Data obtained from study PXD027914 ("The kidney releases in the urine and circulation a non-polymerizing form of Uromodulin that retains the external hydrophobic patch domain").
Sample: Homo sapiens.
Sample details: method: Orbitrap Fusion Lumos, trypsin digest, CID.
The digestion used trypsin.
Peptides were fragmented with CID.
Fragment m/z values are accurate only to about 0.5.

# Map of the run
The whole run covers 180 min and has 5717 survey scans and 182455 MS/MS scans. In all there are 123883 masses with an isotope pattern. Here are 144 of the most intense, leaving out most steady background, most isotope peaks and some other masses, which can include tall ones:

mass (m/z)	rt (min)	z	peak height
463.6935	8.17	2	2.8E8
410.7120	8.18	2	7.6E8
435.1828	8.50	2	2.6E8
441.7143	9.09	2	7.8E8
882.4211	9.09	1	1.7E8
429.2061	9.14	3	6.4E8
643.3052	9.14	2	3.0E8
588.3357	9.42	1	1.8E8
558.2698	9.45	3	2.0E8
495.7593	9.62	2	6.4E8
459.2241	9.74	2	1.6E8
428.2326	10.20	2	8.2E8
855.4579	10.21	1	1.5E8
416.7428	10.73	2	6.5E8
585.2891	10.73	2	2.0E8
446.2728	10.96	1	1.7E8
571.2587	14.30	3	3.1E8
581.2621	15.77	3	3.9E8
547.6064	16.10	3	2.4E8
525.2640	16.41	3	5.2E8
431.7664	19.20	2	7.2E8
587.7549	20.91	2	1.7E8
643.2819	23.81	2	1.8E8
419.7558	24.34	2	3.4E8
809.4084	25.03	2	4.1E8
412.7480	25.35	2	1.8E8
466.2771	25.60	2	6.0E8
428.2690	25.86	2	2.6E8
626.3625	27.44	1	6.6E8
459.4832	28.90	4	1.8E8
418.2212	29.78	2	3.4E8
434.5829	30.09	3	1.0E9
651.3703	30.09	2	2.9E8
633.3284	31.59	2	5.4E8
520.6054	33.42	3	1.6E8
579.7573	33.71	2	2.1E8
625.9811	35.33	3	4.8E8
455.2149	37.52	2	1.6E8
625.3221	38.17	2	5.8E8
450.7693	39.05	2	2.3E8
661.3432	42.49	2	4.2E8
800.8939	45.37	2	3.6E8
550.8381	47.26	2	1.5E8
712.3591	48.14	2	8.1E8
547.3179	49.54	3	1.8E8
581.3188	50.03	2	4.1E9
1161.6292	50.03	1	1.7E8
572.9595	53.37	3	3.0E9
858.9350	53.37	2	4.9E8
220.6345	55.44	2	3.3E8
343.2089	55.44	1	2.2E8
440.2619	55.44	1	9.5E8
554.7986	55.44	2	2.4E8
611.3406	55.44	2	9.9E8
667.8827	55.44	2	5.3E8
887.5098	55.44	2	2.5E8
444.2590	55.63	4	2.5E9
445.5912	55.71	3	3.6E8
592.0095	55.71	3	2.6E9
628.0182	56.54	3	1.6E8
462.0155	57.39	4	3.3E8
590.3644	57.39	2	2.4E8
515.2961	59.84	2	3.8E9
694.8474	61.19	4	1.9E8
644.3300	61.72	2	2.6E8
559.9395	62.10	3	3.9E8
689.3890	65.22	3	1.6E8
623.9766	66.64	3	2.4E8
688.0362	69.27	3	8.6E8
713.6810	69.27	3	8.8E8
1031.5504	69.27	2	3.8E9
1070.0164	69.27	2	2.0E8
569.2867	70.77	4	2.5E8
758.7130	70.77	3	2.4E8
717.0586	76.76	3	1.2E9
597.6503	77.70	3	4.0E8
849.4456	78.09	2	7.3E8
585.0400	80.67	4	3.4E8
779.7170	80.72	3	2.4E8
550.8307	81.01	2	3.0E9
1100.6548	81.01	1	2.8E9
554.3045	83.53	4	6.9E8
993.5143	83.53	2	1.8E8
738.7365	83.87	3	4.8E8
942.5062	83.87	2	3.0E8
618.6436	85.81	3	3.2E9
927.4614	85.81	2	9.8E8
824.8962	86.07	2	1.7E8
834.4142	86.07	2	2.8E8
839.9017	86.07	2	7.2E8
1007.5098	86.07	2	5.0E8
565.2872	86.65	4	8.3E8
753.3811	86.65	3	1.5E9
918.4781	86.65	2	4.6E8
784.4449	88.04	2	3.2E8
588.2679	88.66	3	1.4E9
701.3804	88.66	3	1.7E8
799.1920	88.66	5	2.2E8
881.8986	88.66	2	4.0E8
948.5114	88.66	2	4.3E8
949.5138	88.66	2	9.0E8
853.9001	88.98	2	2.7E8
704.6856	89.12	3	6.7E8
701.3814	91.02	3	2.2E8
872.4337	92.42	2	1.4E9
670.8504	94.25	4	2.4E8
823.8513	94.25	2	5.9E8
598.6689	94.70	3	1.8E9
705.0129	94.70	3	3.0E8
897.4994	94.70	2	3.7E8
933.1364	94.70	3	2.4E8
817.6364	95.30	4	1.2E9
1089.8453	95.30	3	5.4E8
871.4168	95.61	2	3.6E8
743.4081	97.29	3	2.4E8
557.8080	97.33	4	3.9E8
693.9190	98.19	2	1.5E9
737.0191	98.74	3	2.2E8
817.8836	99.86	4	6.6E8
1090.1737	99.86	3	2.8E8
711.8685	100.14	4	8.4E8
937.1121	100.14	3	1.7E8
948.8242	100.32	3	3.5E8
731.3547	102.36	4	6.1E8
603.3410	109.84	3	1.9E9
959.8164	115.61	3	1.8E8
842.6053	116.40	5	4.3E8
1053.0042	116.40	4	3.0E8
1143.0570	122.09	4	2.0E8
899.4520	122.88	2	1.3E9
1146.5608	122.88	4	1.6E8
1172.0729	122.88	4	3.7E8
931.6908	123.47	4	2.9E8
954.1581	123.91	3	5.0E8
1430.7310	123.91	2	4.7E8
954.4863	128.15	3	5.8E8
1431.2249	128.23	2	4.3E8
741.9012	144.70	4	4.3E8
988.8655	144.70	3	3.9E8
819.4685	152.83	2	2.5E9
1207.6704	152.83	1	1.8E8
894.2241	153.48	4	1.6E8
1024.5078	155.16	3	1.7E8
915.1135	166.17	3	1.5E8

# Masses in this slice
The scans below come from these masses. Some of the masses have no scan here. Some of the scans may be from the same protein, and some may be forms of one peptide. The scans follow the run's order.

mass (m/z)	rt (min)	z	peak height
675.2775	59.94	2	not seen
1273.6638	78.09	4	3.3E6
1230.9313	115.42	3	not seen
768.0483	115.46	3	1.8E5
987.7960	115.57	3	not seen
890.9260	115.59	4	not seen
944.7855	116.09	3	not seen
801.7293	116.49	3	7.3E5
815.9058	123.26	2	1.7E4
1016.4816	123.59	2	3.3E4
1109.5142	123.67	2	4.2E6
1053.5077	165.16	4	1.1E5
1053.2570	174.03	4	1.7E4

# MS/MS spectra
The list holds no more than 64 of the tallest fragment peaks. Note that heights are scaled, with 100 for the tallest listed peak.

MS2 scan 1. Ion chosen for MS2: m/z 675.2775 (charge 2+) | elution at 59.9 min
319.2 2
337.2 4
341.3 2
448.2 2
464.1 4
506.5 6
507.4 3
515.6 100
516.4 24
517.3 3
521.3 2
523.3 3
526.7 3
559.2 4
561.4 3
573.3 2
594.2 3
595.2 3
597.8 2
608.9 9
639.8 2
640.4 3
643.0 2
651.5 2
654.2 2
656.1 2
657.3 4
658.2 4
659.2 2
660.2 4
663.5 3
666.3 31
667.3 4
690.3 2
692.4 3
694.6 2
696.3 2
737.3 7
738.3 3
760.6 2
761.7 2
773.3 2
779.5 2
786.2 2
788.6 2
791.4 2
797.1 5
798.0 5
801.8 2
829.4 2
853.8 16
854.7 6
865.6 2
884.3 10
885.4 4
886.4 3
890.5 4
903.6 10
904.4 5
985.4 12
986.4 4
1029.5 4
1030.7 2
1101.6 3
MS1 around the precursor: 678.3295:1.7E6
Ion assignments: y4 at 521.3, y6 +TD at 737.3, y7 +F at 884.3, y8 +T at 985.4, b8 at 829.4, b5-H2O at 448.2, b6-H2O at 595.2, b7-H2O at 696.3, a4 at 337.2, p-H2O 2+ at 666.3, y6 isotope at 738.3, y7 isotope at 885.4, y8 isotope at 986.4
Peptide matches:
1. GSGYTFTDYAMH - 0.75

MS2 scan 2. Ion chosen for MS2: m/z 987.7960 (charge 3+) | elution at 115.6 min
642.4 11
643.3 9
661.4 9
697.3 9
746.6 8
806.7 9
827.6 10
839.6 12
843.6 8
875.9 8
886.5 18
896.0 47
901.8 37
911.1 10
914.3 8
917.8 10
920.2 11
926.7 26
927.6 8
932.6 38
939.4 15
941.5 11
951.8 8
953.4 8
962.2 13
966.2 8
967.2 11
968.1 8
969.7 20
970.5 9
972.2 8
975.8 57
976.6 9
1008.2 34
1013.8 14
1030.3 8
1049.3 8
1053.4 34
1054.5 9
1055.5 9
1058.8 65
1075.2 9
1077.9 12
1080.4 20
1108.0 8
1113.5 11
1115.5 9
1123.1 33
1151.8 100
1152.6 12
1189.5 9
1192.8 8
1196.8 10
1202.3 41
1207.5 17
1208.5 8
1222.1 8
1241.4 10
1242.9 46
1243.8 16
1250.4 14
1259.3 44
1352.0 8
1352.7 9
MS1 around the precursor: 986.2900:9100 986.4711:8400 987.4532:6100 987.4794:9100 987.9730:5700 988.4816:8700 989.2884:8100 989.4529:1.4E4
Ion assignments: y11 2+ at 661.4, y13 2+ +VA at 746.6, y15 2+ +C(cam)V at 875.9, y16 2+ +T at 926.7, y17 2+ +Y at 1008.2, y18 2+ +T at 1058.8, y19 2+ +E at 1123.1, y21 2+ +TG at 1202.3, y22 2+ +N at 1259.3, y23 2+ +W at 1352.0, y23 3+ at 901.8, y5-H2O or b5-H2O at 642.4, y20 2+ or b20 2+ at 1151.8
Peptide matches:
1. EEWNTGETYTC(cam)VVAHEALPNRVTER - 0.99
From: Immunoglobulin heavy constant mu (IGHM, P01871)

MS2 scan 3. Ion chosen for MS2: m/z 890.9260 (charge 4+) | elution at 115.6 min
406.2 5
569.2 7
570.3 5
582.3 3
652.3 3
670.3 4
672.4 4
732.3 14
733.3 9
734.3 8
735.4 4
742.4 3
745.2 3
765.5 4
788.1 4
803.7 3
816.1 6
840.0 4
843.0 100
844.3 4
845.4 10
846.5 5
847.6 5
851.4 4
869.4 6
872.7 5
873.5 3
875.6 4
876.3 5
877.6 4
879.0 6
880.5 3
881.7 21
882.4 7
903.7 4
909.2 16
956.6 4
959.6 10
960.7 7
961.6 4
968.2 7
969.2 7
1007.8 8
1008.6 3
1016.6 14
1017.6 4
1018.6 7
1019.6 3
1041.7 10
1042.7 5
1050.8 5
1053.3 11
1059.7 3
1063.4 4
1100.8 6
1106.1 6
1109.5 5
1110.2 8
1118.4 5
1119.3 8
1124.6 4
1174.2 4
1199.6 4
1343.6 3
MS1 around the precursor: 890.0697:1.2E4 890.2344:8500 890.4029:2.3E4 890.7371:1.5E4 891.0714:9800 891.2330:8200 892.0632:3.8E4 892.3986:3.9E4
Ion assignments: y15 2+ at 880.5, y16 2+ +G at 909.2, y17 2+ +T at 959.6, y20 2+ +EWN at 1174.2, b9 at 956.6, b12 +EEE at 1343.6, b28-H2O 3+ at 1053.3, y18 2+ or b18 2+ at 1016.6
Peptide matches:
1. FAHSILTVSEEEWNTGETYTC(cam)VVAHEALPNR - 0.90
From: Immunoglobulin heavy constant mu (IGHM, P01871)

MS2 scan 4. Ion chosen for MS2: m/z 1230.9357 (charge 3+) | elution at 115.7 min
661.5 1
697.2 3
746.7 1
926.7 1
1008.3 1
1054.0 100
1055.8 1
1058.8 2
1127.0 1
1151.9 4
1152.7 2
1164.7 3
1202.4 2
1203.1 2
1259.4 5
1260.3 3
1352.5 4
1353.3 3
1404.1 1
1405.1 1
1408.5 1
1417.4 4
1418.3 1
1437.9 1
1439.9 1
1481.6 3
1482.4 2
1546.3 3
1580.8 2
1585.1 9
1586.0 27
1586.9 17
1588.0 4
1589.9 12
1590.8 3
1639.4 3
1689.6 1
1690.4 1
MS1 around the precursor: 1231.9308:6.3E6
Compared with scan 2, this peptide measures about 729.42 Da heavier. The peaks in common include scan 2's y18 2+, y21 2+, y22 2+ and y23 2+.
Ion assignments: y12 2+ at 697.2, y18 2+ at 1058.8, y20 2+ +GE at 1151.9, y21 2+ +T at 1202.4, y22 2+ +N at 1259.4, y23 2+ +W at 1352.5, y25 2+ +EE at 1481.6, y27-H2O 3+ at 1054.0, b28-H2O 2+ at 1585.1
Peptide matches:
1. SILTVSEEEWNTGETYTC(cam)VVAHEALPNRVTER - 0.90
From: Immunoglobulin heavy constant mu (IGHM, P01871)

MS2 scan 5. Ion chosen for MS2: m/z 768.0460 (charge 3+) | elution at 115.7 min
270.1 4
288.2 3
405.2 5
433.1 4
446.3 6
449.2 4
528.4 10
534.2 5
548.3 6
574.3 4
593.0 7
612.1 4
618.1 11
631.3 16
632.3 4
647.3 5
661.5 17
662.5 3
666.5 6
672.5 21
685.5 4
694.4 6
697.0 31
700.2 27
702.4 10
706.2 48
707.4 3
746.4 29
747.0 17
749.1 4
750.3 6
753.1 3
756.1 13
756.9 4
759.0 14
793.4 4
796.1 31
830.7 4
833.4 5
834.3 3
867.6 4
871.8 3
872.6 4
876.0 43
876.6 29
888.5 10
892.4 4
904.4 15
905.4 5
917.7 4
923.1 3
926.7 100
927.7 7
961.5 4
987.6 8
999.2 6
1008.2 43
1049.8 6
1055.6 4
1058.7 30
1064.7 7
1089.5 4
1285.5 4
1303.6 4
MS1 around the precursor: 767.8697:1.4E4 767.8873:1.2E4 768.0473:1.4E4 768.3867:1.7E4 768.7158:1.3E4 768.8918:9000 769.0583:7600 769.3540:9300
Compared with scan 2, the neutral mass is about 659.25 Da lighter. Shared peaks include that scan's y11 2+, y13 2+, y15 2+, y16 2+, y17 2+ and y18 2+.
Ion assignments: y3 +TER at 405.2, y9 at 1055.6, y9 2+ at 528.4, y10 2+ +E at 593.0, y11 2+ +H at 661.5, y12 2+ +A at 697.0, y13 2+ +V at 746.4, y14 2+ +V at 796.1, y15 2+ +C(cam) at 876.0, y16 2+ +T at 926.7, y16 3+ at 618.1, y17 2+ +Y at 1008.2, y17 3+ at 672.5, y18 2+ +T at 1058.7, y18 3+ at 706.2, b3 +GET at 288.2, b19 2+ at 1064.7, y18-H2O 3+ at 700.2, b3-H2O at 270.1, b4-H2O at 433.1, b5-H2O at 534.2, b7-H2O at 793.4, b8-H2O at 892.4, b14-H2O 2+ at 756.1
Peptide matches:
1. GETYTC(cam)VVAHEALPNRVTER - 0.99
From: Immunoglobulin heavy constant mu (IGHM, P01871)

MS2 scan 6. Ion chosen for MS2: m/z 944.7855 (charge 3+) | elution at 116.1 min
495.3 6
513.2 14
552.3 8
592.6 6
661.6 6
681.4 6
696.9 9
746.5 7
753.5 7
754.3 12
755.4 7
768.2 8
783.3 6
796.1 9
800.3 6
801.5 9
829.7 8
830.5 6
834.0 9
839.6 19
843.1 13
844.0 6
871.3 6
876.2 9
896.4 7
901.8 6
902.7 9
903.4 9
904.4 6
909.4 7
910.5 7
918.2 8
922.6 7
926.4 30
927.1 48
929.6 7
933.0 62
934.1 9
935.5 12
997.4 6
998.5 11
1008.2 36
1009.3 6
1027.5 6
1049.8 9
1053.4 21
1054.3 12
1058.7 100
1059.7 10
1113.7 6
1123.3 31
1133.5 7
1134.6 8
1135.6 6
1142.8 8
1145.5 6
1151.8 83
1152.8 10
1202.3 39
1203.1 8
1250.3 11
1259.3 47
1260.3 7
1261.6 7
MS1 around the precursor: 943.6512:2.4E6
Against scan 2, this peptide measures about 129.03 Da lighter. The peaks in common include scan 2's y13 2+, y15 2+, y16 2+, y17 2+, y18 2+, y19 2+, y21 2+ and y22 2+.
Ion assignments: y12 2+ at 696.9, y13 2+ +V at 746.5, y14 2+ +V at 796.1, y15 2+ +C(cam) at 876.2, y16 2+ +T at 926.4, y17 2+ +Y at 1008.2, y18 2+ +T at 1058.7, y19 2+ +E at 1123.3, y20 2+ +G at 1151.8, y20 3+ at 768.2, y21 2+ +T at 1202.3, y22 2+ +N at 1259.3, y18-H2O 2+ at 1049.8, y22-H2O 2+ at 1250.3, b4-H2O at 513.2, b7-H2O at 800.3
Peptide matches:
1. EWNTGETYTC(cam)VVAHEALPNRVTER - 0.99
From: Immunoglobulin heavy constant mu (IGHM, P01871)

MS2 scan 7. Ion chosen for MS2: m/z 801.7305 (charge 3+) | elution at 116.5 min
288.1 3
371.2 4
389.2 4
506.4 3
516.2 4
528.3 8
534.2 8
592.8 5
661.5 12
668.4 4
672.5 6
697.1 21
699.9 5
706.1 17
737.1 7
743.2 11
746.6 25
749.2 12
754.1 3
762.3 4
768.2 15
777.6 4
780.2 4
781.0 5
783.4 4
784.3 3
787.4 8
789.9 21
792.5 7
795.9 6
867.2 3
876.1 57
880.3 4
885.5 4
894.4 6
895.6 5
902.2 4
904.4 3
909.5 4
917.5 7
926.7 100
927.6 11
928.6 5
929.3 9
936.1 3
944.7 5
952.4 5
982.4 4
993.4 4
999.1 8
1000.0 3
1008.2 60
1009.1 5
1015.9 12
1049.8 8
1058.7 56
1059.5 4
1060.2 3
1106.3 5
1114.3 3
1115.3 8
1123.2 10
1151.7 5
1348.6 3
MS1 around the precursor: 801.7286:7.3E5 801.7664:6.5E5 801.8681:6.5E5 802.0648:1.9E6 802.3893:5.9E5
Relative to scan 5, the neutral mass is about 101.05 Da heavier. Recurring here: that scan's y11 2+, y12 2+, y13 2+, y15 2+, y16 2+, y17 2+, y18 2+ and y18 3+. Moved by the same mass, divided by the ion's charge: that scan's b3 to 389.2 (b4 here), b19 2+ to 1115.3 (b20 2+ here).
Ion assignments: y9 2+ at 528.3, y10 2+ +E at 592.8, y11 2+ +H at 661.5, y12 2+ +A at 697.1, y13 2+ +V at 746.6, y15 2+ +C(cam)V at 876.1, y16 2+ +T at 926.7, y17 2+ +Y at 1008.2, y18 2+ +T at 1058.7, y18 3+ at 706.1, y19 2+ +E at 1123.2, y19 3+ at 749.2, y20 2+ +G at 1151.7, y20 3+ at 768.2, b3 +TGE at 288.1, b4 +T at 389.2, b12 at 1348.6, b20 2+ at 1115.3, y19-H2O 3+ at 743.2, b4-H2O at 371.2, b5-H2O at 534.2, b8-H2O at 894.4, b9-H2O at 993.4, y14-NH3 2+ or y14-H2O 2+ at 787.4
Peptide matches:
1. TGETYTC(cam)VVAHEALPNRVTER - 0.99
From: Immunoglobulin heavy constant mu (IGHM, P01871)

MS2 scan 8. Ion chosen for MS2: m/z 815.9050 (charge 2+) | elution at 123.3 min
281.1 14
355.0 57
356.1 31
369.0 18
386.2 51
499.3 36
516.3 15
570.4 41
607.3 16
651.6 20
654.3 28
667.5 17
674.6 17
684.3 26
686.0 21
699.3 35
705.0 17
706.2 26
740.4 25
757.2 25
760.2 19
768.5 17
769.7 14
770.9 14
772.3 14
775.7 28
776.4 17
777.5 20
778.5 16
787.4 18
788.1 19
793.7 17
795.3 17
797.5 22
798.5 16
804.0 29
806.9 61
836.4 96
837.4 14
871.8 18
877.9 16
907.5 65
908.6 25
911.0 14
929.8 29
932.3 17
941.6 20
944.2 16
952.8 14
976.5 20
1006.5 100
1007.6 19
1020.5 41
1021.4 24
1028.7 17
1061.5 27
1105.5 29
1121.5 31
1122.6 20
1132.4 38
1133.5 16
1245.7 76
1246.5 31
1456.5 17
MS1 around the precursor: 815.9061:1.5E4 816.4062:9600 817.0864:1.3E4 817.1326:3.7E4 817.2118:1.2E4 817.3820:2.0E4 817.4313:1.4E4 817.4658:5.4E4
Ion assignments: y3 +PNR at 386.2, y4 +L at 499.3, y5 +A at 570.4, y6 +E at 699.3, y7 +H at 836.4, y8 +A at 907.5, y9 +V at 1006.5, y10 +V at 1105.5, b7 at 795.3, b8 +H at 932.3, b9 +E at 1061.5, b10 +A at 1132.4, b11 +L at 1245.7, b13 +PN at 1456.5, b5-H2O at 607.3, b6-H2O at 706.2, b7-H2O at 777.5, p-H2O 2+ at 806.9, y7 isotope at 837.4, y8 isotope at 908.6, y9 isotope at 1007.6, b10 isotope at 1133.5, b11 isotope at 1246.5
Peptide matches:
1. TYTC(cam)VVAHEALPNR - 0.99
From: Immunoglobulin heavy constant mu (IGHM, P01871) (or a close relative)

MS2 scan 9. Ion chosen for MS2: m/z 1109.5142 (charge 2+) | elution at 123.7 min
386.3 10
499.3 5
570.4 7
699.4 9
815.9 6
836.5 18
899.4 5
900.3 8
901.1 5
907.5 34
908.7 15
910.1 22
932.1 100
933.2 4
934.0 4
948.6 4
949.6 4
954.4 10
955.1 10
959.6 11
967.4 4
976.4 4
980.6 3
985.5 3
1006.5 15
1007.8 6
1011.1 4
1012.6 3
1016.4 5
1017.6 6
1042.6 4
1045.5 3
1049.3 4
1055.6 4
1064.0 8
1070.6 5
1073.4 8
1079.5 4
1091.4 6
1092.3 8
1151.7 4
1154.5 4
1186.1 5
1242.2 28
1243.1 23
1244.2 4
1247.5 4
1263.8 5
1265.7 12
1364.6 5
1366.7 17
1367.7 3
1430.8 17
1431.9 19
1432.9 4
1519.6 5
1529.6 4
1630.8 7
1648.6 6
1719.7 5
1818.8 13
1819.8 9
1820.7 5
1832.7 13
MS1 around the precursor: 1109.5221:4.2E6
Against scan 8, the neutral mass is about 587.22 Da heavier. The peaks in common include that scan's y3, y4, y5, y6, y7, y8 and y9. Moved by the same mass: scan 8's b8 to 1519.6 (b13 here), b9 to 1648.6 (b14 here), b10 to 1719.7 (b15 here), b11 to 1832.7 (b16 here).
Ion assignments: y3 +PNR at 386.3, y4 +L at 499.3, y5 +A at 570.4, y6 +E at 699.4, y7 +H at 836.5, y8 +A at 907.5, y9 +V at 1006.5, y11 +C(cam)V at 1265.7, y12 +T at 1366.7, y17 2+ at 959.6, b13 at 1519.6, b14 +E at 1648.6, b15 +A at 1719.7, b16 +L at 1832.7, b12-H2O at 1364.6, y12 isotope at 1367.7
Peptide matches:
1. WNTGETYTC(cam)VVAHEALPNR - 0.99
From: Immunoglobulin heavy constant mu (IGHM, P01871)

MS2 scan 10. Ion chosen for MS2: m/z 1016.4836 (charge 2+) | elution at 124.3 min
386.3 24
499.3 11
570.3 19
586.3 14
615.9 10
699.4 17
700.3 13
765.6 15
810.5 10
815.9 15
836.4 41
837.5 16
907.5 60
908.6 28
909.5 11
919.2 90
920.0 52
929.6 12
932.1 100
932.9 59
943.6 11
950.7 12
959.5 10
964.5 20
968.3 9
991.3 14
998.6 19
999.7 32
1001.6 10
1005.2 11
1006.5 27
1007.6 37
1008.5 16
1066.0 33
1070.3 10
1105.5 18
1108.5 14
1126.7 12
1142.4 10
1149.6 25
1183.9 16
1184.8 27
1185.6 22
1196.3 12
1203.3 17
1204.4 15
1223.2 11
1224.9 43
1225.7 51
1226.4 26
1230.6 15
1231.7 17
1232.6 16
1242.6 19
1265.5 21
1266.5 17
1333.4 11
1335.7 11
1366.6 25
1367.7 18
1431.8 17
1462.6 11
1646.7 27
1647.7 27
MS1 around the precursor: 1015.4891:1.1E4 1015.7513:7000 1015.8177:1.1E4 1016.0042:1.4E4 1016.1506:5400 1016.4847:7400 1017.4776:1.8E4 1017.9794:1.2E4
Relative to scan 9, this peptide measures about 186.06 Da lighter. The peaks in common include scan 9's y5, y6, y7, y8, y9, y11, y12 and y17 2+. Moved by the same mass: scan 9's b13 to 1333.4 (b12 here), b14 to 1462.6 (b13 here), b16 to 1646.7 (b15 here).
Ion assignments: y3 +PNR at 386.3, y4 +L at 499.3, y5 +A at 570.3, y6 +E at 699.4, y7 +H at 836.4, y8 +A at 907.5, y9 +V at 1006.5, y10 +V at 1105.5, y11 +C(cam) at 1265.5, y12 +T at 1366.6, y13 2+ +Y at 765.6, y14 2+ +T at 815.9, y17 2+ +TGE at 959.5, b11 at 1196.3, b12 +H at 1333.4, b13 +E at 1462.6, b15 +AL at 1646.7, b17 2+ +PN at 929.6, b10-NH3 at 1108.5, p-H2O 2+ at 1007.6, y7 isotope at 837.5, y8 isotope at 908.6, y11 isotope at 1266.5, y12 isotope at 1367.7, b15 isotope at 1647.7
Peptide matches:
1. NTGETYTC(cam)VVAHEALPNR - 0.99
From: Immunoglobulin heavy constant mu (IGHM, P01871)

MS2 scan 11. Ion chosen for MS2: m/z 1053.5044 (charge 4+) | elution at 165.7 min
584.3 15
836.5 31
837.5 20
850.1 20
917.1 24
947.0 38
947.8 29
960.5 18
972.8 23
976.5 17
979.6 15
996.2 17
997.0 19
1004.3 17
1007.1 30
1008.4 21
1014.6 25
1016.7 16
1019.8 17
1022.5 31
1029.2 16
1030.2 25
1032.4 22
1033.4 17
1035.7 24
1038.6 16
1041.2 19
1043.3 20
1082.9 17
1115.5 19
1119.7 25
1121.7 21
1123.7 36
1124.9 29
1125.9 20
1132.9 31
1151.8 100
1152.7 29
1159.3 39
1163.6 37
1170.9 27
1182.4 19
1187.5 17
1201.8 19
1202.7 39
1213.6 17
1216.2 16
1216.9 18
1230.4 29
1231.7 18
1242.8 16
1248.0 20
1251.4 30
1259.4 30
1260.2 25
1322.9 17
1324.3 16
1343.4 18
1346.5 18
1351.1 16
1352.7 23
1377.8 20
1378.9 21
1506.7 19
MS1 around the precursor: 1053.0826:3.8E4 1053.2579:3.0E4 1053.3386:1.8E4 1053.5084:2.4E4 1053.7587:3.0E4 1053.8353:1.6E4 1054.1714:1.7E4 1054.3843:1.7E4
Ion assignments: y19 2+ at 1123.7, y20 2+ +G at 1151.8, y21 2+ +T at 1202.7, y23 2+ +WN at 1352.7, b9 at 1032.4, b10 +S at 1119.7, b12 +EE at 1377.8, b13 +E at 1506.7, b9-H2O at 1014.6, y9-H2O or b18-H2O 2+ at 1038.6, b9 isotope at 1033.4, b12 isotope at 1378.9
Peptide matches:
1. YFAHSILTVSEEEWNTGETYTC(cam)VVAHEALPN(deam)RVTER via the M+1 peak - 0.60
2. YFAHSILTVSEEEWN(deam)TGETYTC(cam)VVAHEALPNRVTER via the M+1 peak - 0.05
From: Immunoglobulin heavy constant mu (IGHM, P01871), if the peptide is right

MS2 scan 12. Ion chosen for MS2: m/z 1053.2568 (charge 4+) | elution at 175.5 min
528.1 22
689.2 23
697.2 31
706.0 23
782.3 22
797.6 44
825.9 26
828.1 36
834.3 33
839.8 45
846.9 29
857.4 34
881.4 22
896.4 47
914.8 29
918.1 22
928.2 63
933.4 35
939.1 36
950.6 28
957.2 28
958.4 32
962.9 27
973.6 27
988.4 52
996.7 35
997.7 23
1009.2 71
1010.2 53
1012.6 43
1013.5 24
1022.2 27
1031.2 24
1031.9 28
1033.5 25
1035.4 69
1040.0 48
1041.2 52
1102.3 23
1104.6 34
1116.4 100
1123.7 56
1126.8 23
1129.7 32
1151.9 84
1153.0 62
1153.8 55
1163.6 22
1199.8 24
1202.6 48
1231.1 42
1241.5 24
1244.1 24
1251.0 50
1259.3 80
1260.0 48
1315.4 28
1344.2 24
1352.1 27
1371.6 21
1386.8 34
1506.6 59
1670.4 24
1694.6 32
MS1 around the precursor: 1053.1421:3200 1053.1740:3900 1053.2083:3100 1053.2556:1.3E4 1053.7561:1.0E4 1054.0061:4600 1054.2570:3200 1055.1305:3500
Ion assignments: y12 2+ at 697.2, y20 2+ at 1151.9, y22 2+ +NT at 1259.3, y22 3+ at 839.8, y23 2+ +W at 1352.1, y26 3+ +EEE at 1031.2, y29 3+ +TVS at 1126.8, y32 3+ +SIL at 1231.1, b8 at 933.4, b12 2+ at 689.2, b13 +E at 1506.6, b14 2+ +W at 846.9, b26 3+ at 1009.2
Peptide matches:
1. YFAHSILTVSEEEWNTGETYTC(cam)VVAHEALPNRVTER via the M+1 peak - 0.30
2. YFAHSILTVSEEEWNTGETYTC(cam)VVAHEALPN(deam)RVTER - 0.15
From: Immunoglobulin heavy constant mu (IGHM, P01871), if the peptide is right

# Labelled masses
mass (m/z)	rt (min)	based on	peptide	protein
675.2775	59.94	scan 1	GSGYTFTDYAMH (uncertain)	-
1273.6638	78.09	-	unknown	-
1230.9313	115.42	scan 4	SILTVSEEEWNTGETYTC(cam)VVAHEALPNRVTER	IGHM
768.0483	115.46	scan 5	GETYTC(cam)VVAHEALPNRVTER	IGHM
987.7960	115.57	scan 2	EEWNTGETYTC(cam)VVAHEALPNRVTER	IGHM
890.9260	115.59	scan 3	FAHSILTVSEEEWNTGETYTC(cam)VVAHEALPNR	IGHM
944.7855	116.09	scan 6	EWNTGETYTC(cam)VVAHEALPNRVTER	IGHM
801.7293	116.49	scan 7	TGETYTC(cam)VVAHEALPNRVTER	IGHM
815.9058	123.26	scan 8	TYTC(cam)VVAHEALPNR	IGHM (or a close relative)
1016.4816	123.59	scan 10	NTGETYTC(cam)VVAHEALPNR	IGHM
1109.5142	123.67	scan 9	WNTGETYTC(cam)VVAHEALPNR	IGHM
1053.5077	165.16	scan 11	YFAHSILTVSEEEWNTGETYTC(cam)VVAHEALPN(deam)RVTER via the M+1 peak (uncertain)	IGHM, if the peptide is right
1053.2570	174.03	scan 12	YFAHSILTVSEEEWNTGETYTC(cam)VVAHEALPNRVTER via the M+1 peak (only a guess)	IGHM, if the peptide is right

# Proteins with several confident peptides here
- Scans 2, 3, 4, 5, 6, 7, 8, 9 and 10: 9 peptides of Immunoglobulin heavy constant mu (IGHM, P01871). These scans cover residues 393-427 of its 474 residues. 1 of the peptides could also come from a close relative. Scans 11 and 12 may belong here too.